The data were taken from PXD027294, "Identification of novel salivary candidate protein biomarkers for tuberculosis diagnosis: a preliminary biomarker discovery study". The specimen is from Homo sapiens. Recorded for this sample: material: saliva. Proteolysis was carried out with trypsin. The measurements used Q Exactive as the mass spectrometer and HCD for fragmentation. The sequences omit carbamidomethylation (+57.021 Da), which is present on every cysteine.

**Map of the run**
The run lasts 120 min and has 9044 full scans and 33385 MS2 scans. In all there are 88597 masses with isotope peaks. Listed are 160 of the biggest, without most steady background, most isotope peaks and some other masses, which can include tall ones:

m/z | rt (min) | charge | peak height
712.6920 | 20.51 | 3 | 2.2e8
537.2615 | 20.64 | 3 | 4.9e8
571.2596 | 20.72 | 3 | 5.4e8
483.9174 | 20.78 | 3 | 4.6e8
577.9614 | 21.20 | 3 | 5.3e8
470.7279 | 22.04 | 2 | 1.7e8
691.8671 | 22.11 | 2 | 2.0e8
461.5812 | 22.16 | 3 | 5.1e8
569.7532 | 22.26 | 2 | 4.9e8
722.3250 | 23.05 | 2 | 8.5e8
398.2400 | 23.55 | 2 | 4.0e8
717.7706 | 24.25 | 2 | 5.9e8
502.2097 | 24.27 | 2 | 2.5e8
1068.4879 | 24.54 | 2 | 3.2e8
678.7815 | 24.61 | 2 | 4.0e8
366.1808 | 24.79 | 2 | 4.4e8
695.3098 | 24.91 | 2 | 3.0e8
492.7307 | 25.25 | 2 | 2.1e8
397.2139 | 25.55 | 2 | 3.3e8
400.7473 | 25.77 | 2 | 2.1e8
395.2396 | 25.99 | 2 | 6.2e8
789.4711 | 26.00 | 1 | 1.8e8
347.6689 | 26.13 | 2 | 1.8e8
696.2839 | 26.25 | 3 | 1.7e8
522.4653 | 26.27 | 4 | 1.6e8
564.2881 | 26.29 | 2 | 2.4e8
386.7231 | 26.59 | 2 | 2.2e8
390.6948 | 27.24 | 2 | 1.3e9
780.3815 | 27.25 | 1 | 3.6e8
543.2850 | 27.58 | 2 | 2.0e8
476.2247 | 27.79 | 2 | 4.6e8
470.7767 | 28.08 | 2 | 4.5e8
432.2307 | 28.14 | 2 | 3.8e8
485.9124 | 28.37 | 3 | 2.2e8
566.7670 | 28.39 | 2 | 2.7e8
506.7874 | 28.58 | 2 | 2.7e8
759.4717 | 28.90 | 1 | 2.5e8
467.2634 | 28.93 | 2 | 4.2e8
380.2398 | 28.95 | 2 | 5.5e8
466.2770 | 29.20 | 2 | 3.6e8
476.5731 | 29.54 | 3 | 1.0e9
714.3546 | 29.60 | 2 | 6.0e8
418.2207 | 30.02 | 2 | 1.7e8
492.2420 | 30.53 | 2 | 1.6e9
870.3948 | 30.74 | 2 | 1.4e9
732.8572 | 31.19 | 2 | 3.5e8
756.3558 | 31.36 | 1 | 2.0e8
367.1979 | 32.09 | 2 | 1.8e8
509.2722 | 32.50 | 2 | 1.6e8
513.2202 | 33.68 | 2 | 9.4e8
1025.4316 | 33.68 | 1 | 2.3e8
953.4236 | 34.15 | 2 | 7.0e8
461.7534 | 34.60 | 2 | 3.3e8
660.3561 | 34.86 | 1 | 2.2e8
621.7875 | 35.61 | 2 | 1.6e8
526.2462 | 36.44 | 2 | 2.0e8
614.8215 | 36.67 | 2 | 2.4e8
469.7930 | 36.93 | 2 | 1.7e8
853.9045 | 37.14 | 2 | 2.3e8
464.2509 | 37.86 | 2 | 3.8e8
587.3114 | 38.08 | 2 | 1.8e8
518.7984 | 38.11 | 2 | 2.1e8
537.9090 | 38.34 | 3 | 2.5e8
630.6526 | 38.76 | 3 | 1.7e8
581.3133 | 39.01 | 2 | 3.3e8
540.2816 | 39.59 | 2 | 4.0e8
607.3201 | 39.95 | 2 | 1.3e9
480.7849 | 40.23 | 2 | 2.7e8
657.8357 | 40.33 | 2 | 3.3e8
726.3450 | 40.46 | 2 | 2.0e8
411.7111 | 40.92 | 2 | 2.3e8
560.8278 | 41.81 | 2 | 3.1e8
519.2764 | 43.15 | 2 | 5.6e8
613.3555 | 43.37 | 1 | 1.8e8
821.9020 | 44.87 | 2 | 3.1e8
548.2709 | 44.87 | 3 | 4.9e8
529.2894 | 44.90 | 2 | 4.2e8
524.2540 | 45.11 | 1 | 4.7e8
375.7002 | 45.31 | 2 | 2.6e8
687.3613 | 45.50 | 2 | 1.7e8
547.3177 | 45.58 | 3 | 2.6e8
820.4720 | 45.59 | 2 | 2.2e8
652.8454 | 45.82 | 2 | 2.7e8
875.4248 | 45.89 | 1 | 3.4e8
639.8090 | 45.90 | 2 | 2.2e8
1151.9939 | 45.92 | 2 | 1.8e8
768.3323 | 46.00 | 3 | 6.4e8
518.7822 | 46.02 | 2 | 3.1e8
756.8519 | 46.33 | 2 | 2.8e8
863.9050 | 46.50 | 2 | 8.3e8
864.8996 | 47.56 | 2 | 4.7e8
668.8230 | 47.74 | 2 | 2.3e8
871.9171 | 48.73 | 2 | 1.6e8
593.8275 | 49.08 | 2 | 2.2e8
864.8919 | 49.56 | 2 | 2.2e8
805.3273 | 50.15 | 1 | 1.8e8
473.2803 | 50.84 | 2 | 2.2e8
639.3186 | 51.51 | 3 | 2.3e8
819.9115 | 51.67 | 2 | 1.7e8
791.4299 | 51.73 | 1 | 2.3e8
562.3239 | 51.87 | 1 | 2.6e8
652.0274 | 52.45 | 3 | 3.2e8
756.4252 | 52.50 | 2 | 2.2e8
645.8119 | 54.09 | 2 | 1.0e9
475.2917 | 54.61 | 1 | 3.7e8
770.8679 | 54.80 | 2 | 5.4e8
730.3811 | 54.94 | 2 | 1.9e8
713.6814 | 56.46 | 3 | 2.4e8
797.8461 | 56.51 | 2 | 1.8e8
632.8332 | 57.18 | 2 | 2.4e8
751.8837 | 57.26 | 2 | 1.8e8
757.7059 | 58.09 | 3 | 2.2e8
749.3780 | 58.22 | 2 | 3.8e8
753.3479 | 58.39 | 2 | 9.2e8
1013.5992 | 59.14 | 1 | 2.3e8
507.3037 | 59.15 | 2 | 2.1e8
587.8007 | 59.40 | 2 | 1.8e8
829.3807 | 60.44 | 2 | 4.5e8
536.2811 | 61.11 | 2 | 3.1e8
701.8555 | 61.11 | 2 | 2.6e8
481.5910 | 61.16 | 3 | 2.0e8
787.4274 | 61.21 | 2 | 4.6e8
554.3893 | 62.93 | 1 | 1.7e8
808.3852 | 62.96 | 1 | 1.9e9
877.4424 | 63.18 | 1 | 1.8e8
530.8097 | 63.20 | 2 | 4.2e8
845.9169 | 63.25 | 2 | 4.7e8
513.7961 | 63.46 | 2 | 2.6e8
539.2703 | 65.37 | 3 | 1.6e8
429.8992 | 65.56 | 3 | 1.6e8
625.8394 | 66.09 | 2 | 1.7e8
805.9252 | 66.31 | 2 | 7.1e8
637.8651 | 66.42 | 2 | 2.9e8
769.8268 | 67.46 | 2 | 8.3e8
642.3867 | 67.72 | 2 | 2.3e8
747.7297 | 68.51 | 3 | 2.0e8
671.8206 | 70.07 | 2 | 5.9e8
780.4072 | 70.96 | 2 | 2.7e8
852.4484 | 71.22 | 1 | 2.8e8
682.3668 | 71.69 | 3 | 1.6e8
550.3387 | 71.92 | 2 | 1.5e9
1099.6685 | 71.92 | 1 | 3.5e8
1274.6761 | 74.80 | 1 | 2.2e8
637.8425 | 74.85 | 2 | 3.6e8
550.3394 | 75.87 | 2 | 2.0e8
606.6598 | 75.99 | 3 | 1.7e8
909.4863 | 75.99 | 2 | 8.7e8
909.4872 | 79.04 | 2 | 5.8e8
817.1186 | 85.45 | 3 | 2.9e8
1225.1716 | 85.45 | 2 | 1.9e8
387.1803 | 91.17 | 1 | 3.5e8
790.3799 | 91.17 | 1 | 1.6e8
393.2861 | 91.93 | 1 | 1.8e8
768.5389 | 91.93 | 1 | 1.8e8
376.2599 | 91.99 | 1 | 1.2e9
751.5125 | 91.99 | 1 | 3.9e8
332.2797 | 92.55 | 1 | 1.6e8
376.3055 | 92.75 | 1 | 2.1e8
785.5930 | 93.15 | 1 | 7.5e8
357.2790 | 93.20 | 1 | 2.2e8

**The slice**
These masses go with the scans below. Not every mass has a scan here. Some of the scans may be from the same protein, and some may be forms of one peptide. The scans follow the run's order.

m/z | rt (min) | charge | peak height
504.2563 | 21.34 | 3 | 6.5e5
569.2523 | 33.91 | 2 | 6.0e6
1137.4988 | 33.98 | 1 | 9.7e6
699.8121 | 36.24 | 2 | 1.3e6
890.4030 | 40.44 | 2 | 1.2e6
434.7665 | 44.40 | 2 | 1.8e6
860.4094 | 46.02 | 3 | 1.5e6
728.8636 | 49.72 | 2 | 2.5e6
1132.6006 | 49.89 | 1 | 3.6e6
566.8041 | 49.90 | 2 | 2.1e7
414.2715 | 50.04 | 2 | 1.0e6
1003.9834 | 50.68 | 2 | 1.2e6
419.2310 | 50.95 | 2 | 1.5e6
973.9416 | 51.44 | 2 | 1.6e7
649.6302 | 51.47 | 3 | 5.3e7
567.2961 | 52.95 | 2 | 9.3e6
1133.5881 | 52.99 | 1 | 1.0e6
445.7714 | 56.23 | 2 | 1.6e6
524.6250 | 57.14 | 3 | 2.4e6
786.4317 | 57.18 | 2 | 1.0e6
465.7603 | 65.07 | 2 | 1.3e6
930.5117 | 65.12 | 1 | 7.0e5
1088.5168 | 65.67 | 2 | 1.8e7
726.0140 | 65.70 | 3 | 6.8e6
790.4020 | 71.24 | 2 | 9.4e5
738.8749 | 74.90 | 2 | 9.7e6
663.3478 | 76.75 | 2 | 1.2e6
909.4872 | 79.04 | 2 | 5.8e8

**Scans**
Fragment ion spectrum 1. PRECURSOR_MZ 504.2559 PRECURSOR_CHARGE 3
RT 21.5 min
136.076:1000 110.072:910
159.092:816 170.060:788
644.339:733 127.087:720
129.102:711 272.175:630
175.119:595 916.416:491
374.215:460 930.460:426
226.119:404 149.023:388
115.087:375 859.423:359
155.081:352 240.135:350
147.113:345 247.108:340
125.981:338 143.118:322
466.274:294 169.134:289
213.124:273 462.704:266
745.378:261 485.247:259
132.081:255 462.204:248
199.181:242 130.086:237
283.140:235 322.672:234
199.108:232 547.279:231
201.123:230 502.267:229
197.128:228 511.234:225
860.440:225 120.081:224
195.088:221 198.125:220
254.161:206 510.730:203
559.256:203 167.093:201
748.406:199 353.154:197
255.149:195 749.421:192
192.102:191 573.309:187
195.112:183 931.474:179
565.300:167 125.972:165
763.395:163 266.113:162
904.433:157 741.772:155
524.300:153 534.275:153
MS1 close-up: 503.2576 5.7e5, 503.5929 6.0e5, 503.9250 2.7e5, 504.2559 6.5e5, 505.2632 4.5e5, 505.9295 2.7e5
What each peak is: 175.12 y1; 374.22 y4; 502.27 y5; 573.31 y6; 859.42 y9; 930.46 y10; 534.28 y11(2+); 485.25 y5-17; 272.18 a2; 353.15 SGHA internal; 110.07 Imm-H; 159.09 Imm-W
Match: WLSGHAGTQAQGAAR (prob. 0.99)

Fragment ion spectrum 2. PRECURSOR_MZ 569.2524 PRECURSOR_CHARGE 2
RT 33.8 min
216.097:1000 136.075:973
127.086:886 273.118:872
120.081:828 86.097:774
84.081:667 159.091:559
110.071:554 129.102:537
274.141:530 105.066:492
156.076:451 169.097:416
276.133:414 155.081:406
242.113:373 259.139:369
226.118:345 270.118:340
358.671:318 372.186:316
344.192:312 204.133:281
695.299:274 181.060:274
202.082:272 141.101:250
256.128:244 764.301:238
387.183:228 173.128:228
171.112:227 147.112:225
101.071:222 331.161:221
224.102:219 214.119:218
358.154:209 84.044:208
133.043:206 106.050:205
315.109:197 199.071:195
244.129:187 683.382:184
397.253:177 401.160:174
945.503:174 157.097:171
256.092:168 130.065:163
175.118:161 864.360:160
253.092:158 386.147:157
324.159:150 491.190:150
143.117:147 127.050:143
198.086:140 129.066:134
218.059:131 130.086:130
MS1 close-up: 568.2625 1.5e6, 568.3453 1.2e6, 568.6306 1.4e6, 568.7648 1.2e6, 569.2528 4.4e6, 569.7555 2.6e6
What each peak is: 106.05 y1; 274.14 y3; 331.16 y4; 491.19 y5; 216.10 b2; 273.12 b3; 372.19 b4; 864.36 b8; 256.13 y3-18; 198.09 b2-18; 199.07 b2-17; 256.09 b3-17; 344.19 a4; 226.12 GPA internal; 315.11 CGP internal; 386.15 CGPA internal; 84.04 Imm-Q-17; 101.07 Imm-Q; 120.08 Imm-F; 133.04 Imm-C(cam)
Match: SQGVFQCGPAS (prob. 0.99)

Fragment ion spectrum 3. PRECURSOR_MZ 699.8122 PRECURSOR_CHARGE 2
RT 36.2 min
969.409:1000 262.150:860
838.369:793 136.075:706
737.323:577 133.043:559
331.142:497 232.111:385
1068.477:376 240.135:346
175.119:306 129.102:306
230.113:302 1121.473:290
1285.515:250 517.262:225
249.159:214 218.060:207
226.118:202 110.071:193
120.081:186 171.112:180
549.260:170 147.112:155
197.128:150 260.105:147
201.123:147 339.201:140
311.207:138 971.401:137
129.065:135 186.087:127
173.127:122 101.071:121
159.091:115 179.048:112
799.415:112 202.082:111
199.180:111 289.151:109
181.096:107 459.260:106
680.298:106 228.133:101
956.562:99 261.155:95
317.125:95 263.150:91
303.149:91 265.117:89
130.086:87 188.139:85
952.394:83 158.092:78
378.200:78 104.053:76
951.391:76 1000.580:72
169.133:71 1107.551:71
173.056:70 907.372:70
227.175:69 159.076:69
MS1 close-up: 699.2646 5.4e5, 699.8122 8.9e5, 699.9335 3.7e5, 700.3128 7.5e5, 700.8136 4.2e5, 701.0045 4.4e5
What each peak is: 175.12 y1; 262.15 y2; 549.26 y5; 680.30 y6; 737.32 y7; 838.37 y8; 969.41 y9; 1068.48 y10; 171.11 b2; 331.14 b3; 158.09 y1-17; 303.15 a3; 159.08 TG internal; 218.06 GC internal; 232.11 CV-28 internal; 260.11 CV internal; 317.13 GCV internal; 104.05 Imm-M; 133.04 Imm-C(cam)
Match: IGCVMTGMTADSR (prob. 0.99)

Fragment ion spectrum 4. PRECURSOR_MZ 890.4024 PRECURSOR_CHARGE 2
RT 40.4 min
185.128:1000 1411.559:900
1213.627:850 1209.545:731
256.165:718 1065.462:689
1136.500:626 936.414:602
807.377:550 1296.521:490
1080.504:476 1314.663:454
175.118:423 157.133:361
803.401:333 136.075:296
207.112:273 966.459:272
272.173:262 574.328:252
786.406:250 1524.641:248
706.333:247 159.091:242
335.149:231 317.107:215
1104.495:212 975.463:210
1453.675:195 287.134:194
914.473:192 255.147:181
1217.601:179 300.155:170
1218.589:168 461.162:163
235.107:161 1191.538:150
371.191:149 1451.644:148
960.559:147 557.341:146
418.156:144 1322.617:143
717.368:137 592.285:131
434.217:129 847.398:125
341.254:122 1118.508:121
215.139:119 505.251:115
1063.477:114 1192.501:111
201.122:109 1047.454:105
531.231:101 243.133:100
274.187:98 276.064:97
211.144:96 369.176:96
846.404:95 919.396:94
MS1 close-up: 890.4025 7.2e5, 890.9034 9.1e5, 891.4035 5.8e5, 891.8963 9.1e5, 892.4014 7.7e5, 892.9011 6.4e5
What each peak is: 175.12 y1; 335.15 y2; 434.22 y3; 505.25 y4; 592.29 y5; 706.33 y6; 807.38 y7; 936.41 y8; 1065.46 y9; 1136.50 y10; 1296.52 y11; 1411.56 y12; 1524.64 y13; 185.13 b2; 256.17 b3; 919.40 y8-17; 1047.45 y9-18; 157.13 a2; 276.06 DC internal; 300.16 ALD internal; 371.19 AALD internal
Match: LAALDCAEETNSAVCR (prob. 0.99)

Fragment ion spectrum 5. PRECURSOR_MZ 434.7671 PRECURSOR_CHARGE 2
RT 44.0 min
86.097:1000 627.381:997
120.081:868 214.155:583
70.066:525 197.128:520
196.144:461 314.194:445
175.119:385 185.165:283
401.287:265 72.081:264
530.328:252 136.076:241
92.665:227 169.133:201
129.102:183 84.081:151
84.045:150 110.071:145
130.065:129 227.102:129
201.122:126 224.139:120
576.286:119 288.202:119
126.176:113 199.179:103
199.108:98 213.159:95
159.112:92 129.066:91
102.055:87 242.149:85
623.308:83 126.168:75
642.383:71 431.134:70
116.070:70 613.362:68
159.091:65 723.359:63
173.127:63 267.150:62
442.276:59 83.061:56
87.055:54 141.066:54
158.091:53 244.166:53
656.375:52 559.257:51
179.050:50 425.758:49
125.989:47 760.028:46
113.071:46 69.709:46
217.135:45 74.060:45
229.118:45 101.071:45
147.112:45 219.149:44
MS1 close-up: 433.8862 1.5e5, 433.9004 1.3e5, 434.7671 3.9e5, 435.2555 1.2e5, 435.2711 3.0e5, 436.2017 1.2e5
What each peak is: 175.12 y1; 288.20 y2; 401.29 y3; 530.33 y4; 627.38 y5; 314.19 y5(2+); 242.15 b2; 158.09 y1-17; 224.14 b2-18; 101.07 a1; 214.16 a2; 425.76 prec-18(2+); 199.11 PE-28 internal; 227.10 PE internal; 70.07 Imm-P; 84.05 Imm-E-18; 86.10 Imm-L/I; 102.06 Imm-E
Match: QLPELIR (prob. 0.98)

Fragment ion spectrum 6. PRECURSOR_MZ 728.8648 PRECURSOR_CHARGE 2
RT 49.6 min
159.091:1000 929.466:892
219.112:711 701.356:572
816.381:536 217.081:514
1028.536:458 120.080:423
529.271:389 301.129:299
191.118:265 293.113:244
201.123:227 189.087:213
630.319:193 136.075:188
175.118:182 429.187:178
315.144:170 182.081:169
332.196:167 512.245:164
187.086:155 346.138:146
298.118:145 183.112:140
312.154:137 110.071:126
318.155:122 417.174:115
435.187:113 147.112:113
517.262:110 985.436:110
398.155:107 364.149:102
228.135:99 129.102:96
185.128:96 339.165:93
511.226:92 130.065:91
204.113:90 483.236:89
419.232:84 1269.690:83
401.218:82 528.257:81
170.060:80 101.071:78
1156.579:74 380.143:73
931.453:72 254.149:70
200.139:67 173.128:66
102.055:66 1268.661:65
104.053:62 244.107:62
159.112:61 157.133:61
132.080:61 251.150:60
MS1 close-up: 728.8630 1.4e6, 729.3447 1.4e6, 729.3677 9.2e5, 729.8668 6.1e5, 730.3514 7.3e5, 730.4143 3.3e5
What each peak is: 175.12 y1; 529.27 y4; 630.32 y5; 701.36 y6; 816.38 y7; 929.47 y8; 1028.54 y9; 301.13 b3; 429.19 b4; 528.26 b5; 512.25 y4-17; 511.23 b5-17; 200.14 QV-28 internal; 228.14 QV internal; 244.11 GW internal; 315.14 WQ internal; 101.07 Imm-Q; 102.06 Imm-E; 159.09 Imm-W
Match: GGWQVLDATPQER (prob. 0.99)

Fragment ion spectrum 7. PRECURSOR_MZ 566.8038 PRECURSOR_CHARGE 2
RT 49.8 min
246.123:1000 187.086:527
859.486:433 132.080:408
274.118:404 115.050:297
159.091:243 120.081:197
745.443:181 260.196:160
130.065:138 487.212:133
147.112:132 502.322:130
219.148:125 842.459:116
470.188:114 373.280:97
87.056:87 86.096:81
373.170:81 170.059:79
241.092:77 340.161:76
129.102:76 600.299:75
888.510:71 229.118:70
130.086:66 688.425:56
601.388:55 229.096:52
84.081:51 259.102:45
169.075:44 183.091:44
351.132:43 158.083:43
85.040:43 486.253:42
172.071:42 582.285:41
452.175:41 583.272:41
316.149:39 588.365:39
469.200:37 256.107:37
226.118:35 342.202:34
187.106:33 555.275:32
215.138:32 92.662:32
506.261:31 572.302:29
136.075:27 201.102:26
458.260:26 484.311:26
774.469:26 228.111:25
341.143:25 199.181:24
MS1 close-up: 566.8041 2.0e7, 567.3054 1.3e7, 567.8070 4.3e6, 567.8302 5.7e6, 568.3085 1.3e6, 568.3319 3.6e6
What each peak is: 147.11 y1; 260.20 y2; 373.28 y3; 502.32 y4; 601.39 y5; 688.43 y6; 745.44 y7; 859.49 y8; 274.12 b2; 129.10 y1-18; 130.09 y1-17; 484.31 y4-18; 842.46 y8-17; 256.11 b2-18; 246.12 a2; 172.07 NG internal; 187.11 SV internal; 229.12 VE internal; 241.09 NGS-18 internal; 259.10 NGS internal; 316.15 SVE internal; 342.20 VEI internal; 373.17 GSVE internal; 84.08 Imm-K-17; 86.10 Imm-L/I; 87.06 Imm-N; 159.09 Imm-W
Match: SWNGSVEILK (prob. 0.99)

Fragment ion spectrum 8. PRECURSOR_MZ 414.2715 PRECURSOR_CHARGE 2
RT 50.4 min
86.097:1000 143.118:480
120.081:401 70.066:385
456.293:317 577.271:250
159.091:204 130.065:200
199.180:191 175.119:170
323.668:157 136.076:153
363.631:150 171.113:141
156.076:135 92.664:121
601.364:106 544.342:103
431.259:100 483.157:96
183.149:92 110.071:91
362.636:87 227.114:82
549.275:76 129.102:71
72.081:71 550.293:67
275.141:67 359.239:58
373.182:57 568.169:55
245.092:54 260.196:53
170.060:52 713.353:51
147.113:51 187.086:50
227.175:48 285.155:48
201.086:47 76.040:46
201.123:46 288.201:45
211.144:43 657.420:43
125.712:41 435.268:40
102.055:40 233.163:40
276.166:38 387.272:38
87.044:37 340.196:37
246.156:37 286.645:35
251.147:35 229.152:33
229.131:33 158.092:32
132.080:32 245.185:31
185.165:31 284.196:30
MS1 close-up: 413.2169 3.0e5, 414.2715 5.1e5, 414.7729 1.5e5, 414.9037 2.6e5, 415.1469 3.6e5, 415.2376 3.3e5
What each peak is: 147.11 y1; 260.20 y2; 431.26 y4; 544.34 y5; 657.42 y6; 171.11 b2; 284.20 b3; 129.10 y1-18; 143.12 a2; 285.16 LGN internal; 86.10 Imm-L/I
Match: GLLLGNLK (prob. 0.60); or none of these (prob. 0.40)

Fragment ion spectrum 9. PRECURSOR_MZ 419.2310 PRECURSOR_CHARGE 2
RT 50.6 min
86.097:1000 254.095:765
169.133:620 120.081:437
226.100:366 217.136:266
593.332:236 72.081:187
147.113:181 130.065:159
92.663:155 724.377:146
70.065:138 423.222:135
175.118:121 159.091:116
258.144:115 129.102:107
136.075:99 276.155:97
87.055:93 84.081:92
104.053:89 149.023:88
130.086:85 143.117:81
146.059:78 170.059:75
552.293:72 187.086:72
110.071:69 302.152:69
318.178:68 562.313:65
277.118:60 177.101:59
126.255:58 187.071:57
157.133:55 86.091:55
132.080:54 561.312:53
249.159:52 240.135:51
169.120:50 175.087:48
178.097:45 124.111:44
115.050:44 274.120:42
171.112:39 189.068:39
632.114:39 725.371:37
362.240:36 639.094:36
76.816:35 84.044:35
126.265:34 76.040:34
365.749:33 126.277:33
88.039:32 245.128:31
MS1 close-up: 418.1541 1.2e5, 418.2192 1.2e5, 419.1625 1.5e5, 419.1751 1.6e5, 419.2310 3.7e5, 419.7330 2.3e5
What each peak is: 147.11 y1; 276.16 y2; 423.22 y3; 593.33 y5; 724.38 y6; 245.13 b2; 302.15 b3; 562.31 b5; 129.10 y1-18; 130.09 y1-17; 258.14 y2-18; 217.14 a2; 84.04 Imm-E-18; 84.08 Imm-K-17; 86.10 Imm-L/I; 104.05 Imm-M; 120.08 Imm-F
Match: LMGLFEK (prob. 0.98)

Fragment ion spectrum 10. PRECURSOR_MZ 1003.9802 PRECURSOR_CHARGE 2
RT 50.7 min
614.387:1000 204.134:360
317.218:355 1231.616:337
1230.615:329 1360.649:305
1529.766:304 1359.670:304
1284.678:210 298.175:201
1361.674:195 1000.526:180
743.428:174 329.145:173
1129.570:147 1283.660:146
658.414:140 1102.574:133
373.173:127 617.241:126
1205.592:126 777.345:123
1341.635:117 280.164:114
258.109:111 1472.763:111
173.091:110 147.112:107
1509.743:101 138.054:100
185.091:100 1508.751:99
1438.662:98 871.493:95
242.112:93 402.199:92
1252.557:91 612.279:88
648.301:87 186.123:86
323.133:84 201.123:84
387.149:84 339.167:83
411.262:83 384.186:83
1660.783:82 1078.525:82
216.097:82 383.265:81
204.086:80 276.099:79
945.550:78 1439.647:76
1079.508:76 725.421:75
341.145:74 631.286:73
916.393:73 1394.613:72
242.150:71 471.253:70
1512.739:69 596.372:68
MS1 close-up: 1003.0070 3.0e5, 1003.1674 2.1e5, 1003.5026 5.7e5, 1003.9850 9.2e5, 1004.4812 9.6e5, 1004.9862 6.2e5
What each peak is: 147.11 y1; 204.13 y2; 317.22 y3; 614.39 y6; 743.43 y7; 871.49 y8; 1000.53 y9; 1129.57 y10; 1230.62 y11; 1359.67 y12; 1472.76 y13; 1529.77 y14; 1660.78 y15; 173.09 b2; 648.30 b7; 777.35 b8; 186.12 y2-18; 596.37 y6-18; 725.42 y7-18; 1341.64 y12-18; 1512.74 y14-17; 242.11 b3-18; 329.15 b4-18; 185.09 PS internal; 201.12 SI internal; 258.11 EQ internal; 276.10 SMG internal; 280.16 PSI-18 internal; 298.18 PSI internal; 387.15 EEQ internal; 411.26 PSII internal; 1231.62 y11 M+1
Match: ATSSMGLETEEQEPSIIGK (prob. 0.99)

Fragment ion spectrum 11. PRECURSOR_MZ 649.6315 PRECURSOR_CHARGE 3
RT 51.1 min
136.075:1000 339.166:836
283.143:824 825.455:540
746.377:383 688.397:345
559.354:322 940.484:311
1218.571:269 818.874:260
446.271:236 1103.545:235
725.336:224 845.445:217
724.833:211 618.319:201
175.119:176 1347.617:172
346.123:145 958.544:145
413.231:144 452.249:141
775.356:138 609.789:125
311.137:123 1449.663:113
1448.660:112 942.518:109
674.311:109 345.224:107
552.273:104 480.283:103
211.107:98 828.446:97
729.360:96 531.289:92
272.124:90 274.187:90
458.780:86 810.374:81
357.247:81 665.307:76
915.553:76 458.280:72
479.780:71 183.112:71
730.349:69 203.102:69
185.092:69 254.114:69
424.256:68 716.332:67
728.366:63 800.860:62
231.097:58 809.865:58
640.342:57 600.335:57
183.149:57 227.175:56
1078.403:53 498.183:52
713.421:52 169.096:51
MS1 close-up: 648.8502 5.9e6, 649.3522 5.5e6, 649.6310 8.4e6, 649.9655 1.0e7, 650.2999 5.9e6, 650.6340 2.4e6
What each peak is: 175.12 y1; 345.22 y3; 446.27 y4; 559.35 y5; 688.40 y6; 825.46 y7; 413.23 y7(2+); 940.48 y8; 1103.55 y9; 552.27 y9(2+); 1218.57 y10; 609.79 y10(2+); 1347.62 y11; 674.31 y11(2+); 1448.66 y12; 724.83 y12(2+); 775.36 y13(2+); 818.87 y14(2+); 311.14 b2; 665.31 y11-18(2+); 809.87 y14-18(2+); 283.14 a2; 185.09 TT-18 internal; 203.10 TT internal; 231.10 TE internal; 346.12 TED internal; 136.08 Imm-Y; 725.34 y12(2+) M+1; 810.37 y14-18(2+) M+1; 1449.66 y12 M+1
Match: YFSTTEDYDHEITGLR (prob. 0.99)

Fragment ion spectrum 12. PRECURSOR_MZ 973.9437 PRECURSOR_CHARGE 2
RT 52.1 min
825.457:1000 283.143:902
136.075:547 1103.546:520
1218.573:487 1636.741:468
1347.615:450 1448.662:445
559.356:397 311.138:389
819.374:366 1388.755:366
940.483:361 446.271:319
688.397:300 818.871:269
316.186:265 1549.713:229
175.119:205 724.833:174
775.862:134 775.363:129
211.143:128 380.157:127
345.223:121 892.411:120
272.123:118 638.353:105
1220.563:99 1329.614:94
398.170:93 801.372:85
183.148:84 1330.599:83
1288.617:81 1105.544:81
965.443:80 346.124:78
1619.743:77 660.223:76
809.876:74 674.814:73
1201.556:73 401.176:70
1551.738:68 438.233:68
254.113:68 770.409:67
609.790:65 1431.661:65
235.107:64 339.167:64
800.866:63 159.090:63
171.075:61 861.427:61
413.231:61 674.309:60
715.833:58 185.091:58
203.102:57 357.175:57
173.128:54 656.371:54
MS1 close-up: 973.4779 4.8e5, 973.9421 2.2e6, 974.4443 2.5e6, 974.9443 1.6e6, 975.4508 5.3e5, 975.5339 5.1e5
Same neutral mass as scan 11, in a different charge state. The peaks in common include scan 11's y10, y10(2+), y11, y11(2+), y12, y12(2+), y13(2+) and y14(2+).
What each peak is: 175.12 y1; 345.22 y3; 446.27 y4; 559.36 y5; 688.40 y6; 825.46 y7; 940.48 y8; 1103.55 y9; 1218.57 y10; 609.79 y10(2+); 1347.62 y11; 674.31 y11(2+); 1448.66 y12; 724.83 y12(2+); 1549.71 y13; 775.36 y13(2+); 1636.74 y14; 818.87 y14(2+); 892.41 y15(2+); 311.14 b2; 398.17 b3; 1201.56 y10-17; 1329.61 y11-18; 1330.60 y11-17; 715.83 y12-18(2+); 809.88 y14-18(2+); 380.16 b3-18; 283.14 a2; 185.09 TT-18 internal; 203.10 TT internal; 235.11 FS internal; 346.12 TED internal; 136.08 Imm-Y; 674.81 y11(2+) M+1; 775.86 y13(2+) M+1; 819.37 y14(2+) M+1
Match: YFSTTEDYDHEITGLR (prob. 0.99)

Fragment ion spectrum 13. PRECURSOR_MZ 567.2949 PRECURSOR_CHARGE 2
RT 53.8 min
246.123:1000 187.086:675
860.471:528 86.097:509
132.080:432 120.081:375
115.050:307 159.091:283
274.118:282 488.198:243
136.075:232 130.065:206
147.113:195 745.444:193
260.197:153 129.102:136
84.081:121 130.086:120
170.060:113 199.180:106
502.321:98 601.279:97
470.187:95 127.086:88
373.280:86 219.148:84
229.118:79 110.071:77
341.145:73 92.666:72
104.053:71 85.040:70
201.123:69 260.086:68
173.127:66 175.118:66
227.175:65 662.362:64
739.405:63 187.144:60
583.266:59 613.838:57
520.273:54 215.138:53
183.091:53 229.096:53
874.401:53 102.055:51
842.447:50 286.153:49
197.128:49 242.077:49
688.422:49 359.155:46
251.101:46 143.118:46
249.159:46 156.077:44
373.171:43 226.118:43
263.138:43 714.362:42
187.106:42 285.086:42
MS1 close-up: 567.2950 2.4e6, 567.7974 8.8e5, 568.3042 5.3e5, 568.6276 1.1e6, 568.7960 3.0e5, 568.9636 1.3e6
Relative to scan 7, the neutral mass is about 0.98 Da heavier. Shared peaks include scan 7's b2, y1, y2, y3, y4, y6 and y7. Shifted by that mass: that scan's y8 to 860.47.
What each peak is: 147.11 y1; 260.20 y2; 373.28 y3; 502.32 y4; 688.42 y6; 745.44 y7; 860.47 y8; 274.12 b2; 129.10 y1-18; 130.09 y1-17; 246.12 a2; 187.11 SV internal; 199.18 IL-28 internal; 201.12 VE-28 internal; 227.18 IL internal; 229.12 VE internal; 242.08 N[Deamidated]GS-18 internal; 260.09 N[Deamidated]GS internal; 359.16 N[Deamidated]GSV internal; 373.17 GSVE internal; 84.08 Imm-K-17; 86.10 Imm-L/I; 102.06 Imm-E; 159.09 Imm-W
Match: SWN[Deamidated]GSVEILK (prob. 0.99)

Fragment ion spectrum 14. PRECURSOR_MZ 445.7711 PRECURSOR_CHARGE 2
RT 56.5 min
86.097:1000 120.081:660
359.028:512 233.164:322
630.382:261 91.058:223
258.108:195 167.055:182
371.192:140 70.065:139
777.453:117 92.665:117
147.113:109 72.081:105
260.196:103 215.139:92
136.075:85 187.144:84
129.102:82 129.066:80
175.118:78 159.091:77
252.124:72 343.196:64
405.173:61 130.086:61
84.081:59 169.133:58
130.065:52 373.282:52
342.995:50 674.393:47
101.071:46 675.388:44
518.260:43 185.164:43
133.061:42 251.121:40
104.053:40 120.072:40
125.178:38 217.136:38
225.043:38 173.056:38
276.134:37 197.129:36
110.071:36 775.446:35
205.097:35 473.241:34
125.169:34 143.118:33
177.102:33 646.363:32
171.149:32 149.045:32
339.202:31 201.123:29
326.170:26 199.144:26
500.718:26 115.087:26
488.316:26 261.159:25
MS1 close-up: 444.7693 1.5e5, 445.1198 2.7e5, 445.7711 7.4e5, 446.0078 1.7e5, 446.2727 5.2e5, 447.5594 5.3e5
What each peak is: 147.11 y1; 260.20 y2; 373.28 y3; 630.38 y6; 777.45 y7; 261.16 b2; 518.26 b5; 129.10 y1-18; 130.09 y1-17; 233.16 a2; 101.07 GA-28 internal; 129.07 GA internal; 177.10 FG-28 internal; 205.10 FG internal; 258.11 GAE internal; 276.13 FGA internal; 371.19 GAEI internal; 84.08 Imm-K-17; 86.10 Imm-L/I; 120.08 Imm-F
Match: LFGAEILK (prob. 0.55); or none of these (prob. 0.45)

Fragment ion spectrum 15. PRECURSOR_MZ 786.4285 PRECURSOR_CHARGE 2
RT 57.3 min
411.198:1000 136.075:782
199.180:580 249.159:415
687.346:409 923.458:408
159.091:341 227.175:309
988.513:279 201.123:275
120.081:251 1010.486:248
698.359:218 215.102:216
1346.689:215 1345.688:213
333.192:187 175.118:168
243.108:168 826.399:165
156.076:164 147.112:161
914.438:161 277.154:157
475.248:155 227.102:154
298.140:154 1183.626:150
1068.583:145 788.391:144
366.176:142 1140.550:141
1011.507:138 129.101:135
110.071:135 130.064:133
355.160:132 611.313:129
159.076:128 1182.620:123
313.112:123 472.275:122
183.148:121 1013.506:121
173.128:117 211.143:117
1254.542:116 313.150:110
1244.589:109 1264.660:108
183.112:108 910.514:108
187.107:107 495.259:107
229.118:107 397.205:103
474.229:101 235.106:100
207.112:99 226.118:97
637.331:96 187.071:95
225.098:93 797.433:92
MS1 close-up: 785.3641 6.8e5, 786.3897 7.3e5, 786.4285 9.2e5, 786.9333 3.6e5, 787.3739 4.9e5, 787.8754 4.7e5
What each peak is: 147.11 y1; 333.19 y2; 698.36 y5; 797.43 y6; 910.51 y7; 1068.58 y9; 1182.62 y10; 1345.69 y11; 227.18 b2; 129.10 y1-18; 199.18 a2; 366.18 VHE internal; 110.07 Imm-H; 136.08 Imm-Y; 159.09 Imm-W; 1183.63 y10 M+1; 1346.69 y11 M+1
Match: IIYNGTLVHEVWK (prob. 0.99)

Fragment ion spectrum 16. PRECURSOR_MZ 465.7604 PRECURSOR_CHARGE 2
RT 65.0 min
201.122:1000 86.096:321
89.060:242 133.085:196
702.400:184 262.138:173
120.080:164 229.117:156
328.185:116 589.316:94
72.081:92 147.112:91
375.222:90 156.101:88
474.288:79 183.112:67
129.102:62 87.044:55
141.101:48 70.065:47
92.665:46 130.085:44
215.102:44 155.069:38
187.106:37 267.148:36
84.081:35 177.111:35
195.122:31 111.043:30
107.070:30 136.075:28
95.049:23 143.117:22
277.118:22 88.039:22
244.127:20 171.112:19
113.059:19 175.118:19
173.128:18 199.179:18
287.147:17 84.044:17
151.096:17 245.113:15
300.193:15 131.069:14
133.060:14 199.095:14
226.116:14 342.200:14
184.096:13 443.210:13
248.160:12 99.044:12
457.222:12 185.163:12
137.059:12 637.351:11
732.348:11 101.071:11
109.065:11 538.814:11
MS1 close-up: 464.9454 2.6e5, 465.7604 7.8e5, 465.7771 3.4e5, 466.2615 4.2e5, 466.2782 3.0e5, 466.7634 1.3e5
What each peak is: 147.11 y1; 262.14 y2; 375.22 y3; 474.29 y4; 589.32 y5; 702.40 y6; 229.12 b2; 342.20 b3; 457.22 b4; 129.10 y1-18; 130.09 y1-17; 244.13 y2-18; 245.11 y2-17; 88.04 a1; 201.12 a2; 187.11 DV-28 internal; 215.10 DV internal; 328.19 LDV internal; 443.21 DVLD internal; 72.08 Imm-V; 84.08 Imm-K-17; 86.10 Imm-L/I
Match: DILDVLDK (prob. 0.99)

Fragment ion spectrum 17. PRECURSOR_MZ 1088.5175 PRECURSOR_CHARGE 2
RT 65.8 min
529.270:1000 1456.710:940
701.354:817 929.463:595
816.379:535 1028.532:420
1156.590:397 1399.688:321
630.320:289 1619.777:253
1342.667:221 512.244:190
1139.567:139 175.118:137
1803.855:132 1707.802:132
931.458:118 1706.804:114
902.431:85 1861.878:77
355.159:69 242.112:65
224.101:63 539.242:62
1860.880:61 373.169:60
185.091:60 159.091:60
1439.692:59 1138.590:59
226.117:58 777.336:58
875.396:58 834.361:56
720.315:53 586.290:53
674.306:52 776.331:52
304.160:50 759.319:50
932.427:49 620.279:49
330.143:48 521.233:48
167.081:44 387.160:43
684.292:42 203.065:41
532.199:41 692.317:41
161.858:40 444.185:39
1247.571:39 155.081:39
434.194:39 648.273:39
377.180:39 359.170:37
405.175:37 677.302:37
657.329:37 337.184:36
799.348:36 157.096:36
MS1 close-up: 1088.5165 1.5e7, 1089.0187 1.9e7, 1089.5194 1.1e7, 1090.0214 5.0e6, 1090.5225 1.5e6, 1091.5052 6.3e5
Relative to scan 6, this peptide measures about 719.31 Da heavier. Shared peaks include scan 6's y1, y4, y5, y6, y7, y8 and y9. Moved by the same mass: that scan's b5 to 1247.57 (b12 here).
What each peak is: 175.12 y1; 304.16 y2; 529.27 y4; 630.32 y5; 701.35 y6; 816.38 y7; 929.46 y8; 1028.53 y9; 1156.59 y10; 1342.67 y11; 1399.69 y12; 1456.71 y13; 1619.78 y14; 1706.80 y15; 1803.86 y16; 902.43 y16(2+); 1860.88 y17; 203.07 b2; 373.17 b4; 720.32 b7; 777.34 b8; 834.36 b9; 1247.57 b12; 512.24 y4-17; 799.35 y7-17; 1139.57 y10-17; 1439.69 y13-17; 355.16 b4-18; 539.24 b6-18; 692.32 a7; 155.08 GP internal; 157.10 PS-28 internal; 167.08 PS-18 internal; 185.09 PS internal; 224.10 GPS-18 internal; 226.12 PQ internal; 242.11 GPS internal; 405.18 GPSY internal; 648.27 PSYGGW internal; 159.09 Imm-W; 1707.80 y15 M+1; 1861.88 y17 M+1
Match: SDLGPSYGGWQVLDATPQER (prob. 0.99)

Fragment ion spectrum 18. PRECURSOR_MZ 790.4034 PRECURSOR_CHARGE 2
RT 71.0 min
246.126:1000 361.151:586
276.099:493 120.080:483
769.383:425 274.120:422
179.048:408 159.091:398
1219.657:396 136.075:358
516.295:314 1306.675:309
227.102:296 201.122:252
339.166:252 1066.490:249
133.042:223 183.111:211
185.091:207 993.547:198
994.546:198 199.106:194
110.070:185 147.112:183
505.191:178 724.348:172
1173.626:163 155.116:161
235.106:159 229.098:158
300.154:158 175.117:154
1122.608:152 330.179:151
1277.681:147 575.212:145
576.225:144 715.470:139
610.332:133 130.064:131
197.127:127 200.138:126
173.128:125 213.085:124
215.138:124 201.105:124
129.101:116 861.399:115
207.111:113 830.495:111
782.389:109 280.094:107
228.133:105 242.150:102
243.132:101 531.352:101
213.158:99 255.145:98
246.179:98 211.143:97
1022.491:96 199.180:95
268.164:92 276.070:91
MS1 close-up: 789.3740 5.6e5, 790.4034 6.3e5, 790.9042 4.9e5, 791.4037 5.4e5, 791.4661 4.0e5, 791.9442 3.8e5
What each peak is: 147.11 y1; 246.18 y2; 531.35 y5; 715.47 y7; 830.50 y8; 993.55 y9; 1122.61 y10; 1219.66 y11; 610.33 y11(2+); 1306.68 y12; 274.12 b2; 361.15 b3; 129.10 y1-18; 133.04 a1; 246.13 a2; 300.15 DAL internal; 505.19 PEYD internal; 576.23 PEYDA internal; 136.08 Imm-Y; 994.55 y9 M+1
Match: CLSPEYDALTALVK (prob. 0.99)

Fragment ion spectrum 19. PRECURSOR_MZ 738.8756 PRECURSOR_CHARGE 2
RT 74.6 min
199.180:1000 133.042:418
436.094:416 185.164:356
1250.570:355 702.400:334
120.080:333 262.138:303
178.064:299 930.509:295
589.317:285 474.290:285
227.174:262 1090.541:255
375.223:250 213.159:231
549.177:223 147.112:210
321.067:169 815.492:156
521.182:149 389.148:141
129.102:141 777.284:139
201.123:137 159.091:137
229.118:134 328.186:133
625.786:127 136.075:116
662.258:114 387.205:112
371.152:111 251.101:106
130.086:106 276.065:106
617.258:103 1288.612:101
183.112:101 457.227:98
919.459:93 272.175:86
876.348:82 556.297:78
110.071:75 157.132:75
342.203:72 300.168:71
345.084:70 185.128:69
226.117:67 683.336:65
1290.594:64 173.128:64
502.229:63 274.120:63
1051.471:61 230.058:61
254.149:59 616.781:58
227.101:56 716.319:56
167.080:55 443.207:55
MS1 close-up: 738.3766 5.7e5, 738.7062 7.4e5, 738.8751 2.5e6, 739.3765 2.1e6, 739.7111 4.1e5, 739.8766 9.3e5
Relative to scan 16, this peptide measures about 546.23 Da heavier. Shared peaks include that scan's y1, y2, y3, y4, y5 and y6.
What each peak is: 147.11 y1; 262.14 y2; 375.22 y3; 474.29 y4; 589.32 y5; 702.40 y6; 930.51 y8; 1090.54 y9; 1250.57 y10; 625.79 y10(2+); 227.17 b2; 387.21 b3; 662.26 b5; 129.10 y1-18; 130.09 y1-17; 616.78 y10-18(2+); 199.18 a2; 185.16 VL-28 internal; 201.12 DI-28 internal; 213.16 VL internal; 229.12 DI internal; 274.12 IC internal; 276.07 CD internal; 321.07 CC internal; 328.19 LDV internal; 342.20 DIL internal; 389.15 CDI internal; 436.09 CCD internal; 457.23 DILD internal; 502.23 CDIL internal; 549.18 ICCD internal; 133.04 Imm-C(cam)
Match: LICCDILDVLDK (prob. 0.99)

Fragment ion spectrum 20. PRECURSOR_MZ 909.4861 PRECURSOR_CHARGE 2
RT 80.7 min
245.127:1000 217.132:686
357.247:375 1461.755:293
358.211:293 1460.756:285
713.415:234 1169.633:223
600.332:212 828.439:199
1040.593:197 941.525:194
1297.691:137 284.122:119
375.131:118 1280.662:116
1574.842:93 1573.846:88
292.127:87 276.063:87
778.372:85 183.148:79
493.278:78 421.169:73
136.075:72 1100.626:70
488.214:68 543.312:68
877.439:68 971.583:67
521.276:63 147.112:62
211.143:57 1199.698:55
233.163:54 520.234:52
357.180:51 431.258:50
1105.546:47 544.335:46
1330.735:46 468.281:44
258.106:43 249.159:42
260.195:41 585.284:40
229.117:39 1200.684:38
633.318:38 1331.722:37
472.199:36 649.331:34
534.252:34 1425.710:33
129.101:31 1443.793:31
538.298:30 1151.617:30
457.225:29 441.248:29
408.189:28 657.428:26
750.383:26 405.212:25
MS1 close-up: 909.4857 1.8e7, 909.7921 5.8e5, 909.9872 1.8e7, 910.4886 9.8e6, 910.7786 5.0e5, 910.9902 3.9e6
What each peak is: 147.11 y1; 260.20 y2; 357.25 y3; 543.31 y5; 600.33 y6; 713.42 y7; 828.44 y8; 941.53 y9; 1040.59 y10; 1169.63 y11; 1297.69 y12; 1460.76 y13; 1573.85 y14; 245.13 b2; 358.21 b3; 521.28 b4; 649.33 b5; 778.37 b6; 877.44 b7; 1105.55 b9; 129.10 y1-18; 468.28 y4-18; 1151.62 y11-18; 1280.66 y12-17; 217.13 a2; 493.28 a4; 750.38 a6; 183.15 PI-28 internal; 211.14 PI internal; 229.12 EV internal; 258.11 QE internal; 284.12 GEP internal; 292.13 YQ internal; 405.21 IYQ internal; 421.17 YQE internal; 457.23 EVID internal; 520.23 YQEV internal; 534.25 IYQE internal; 136.08 Imm-Y; 1461.76 y13 M+1; 1574.84 y14 M+1
Match: PFIYQEVIDLGGEPIK (prob. 0.90)

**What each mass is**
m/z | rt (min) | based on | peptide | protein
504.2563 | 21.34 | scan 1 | WLSGHAGTQAQGAAR | TYMP
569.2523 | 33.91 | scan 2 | SQGVFQCGPAS | TGM3
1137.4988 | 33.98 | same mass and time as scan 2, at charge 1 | SQGVFQCGPAS | TGM3
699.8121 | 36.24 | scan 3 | IGCVMTGMTADSR | PSMA6
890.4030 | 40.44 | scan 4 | LAALDCAEETNSAVCR | QSOX1
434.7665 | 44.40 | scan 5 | QLPELIR | TYMP (or a close relative)
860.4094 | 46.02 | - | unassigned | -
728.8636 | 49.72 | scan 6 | GGWQVLDATPQER | TGM3
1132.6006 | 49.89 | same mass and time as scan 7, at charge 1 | SWNGSVEILK | TGM3
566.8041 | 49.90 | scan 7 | SWNGSVEILK | TGM3
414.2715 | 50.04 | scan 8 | GLLLGNLK (uncertain) | TGM3, if the peptide is right
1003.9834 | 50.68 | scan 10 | ATSSMGLETEEQEPSIIGK | TGM3
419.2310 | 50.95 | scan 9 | LMGLFEK | GDI2
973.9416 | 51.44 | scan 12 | YFSTTEDYDHEITGLR | ZG16B
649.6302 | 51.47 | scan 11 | YFSTTEDYDHEITGLR | ZG16B
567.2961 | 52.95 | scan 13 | SWN[Deamidated]GSVEILK | TGM3
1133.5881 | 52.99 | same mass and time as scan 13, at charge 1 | SWN[Deamidated]GSVEILK | TGM3
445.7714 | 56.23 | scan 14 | LFGAEILK (uncertain) | TALDO1, if the peptide is right
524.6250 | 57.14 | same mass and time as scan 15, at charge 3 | IIYNGTLVHEVWK | TGM3
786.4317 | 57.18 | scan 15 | IIYNGTLVHEVWK | TGM3
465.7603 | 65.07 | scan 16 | DILDVLDK | YWHAE
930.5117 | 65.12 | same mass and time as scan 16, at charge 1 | DILDVLDK | YWHAE
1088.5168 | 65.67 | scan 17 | SDLGPSYGGWQVLDATPQER | TGM3
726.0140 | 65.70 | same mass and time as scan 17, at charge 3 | SDLGPSYGGWQVLDATPQER | TGM3
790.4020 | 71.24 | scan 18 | CLSPEYDALTALVK | CTBS
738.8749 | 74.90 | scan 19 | LICCDILDVLDK | YWHAE
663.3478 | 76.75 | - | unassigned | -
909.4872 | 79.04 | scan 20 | PFIYQEVIDLGGEPIK | AMY1A (or a close relative)

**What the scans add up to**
- Scans 1 and 5: 2 peptides of Thymidine phosphorylase (TYMP, P19971). These scans cover residues 35-41 and 315-329 of its 482 residues. 1 of the peptides could also come from a close relative.
- Scans 2, 6, 7, 10, 13, 15 and 17: 6 peptides of Protein-glutamine gamma-glutamyltransferase E (TGM3, Q08188). These scans cover residues 249-258, 341-371, 468-486 and 524-536 of its 693 residues. Scan 8 may belong here too.
- Scans 16 and 19: 2 peptides of 14-3-3 protein epsilon (YWHAE, P62258). These scans cover residues 95-106 of its 255 residues.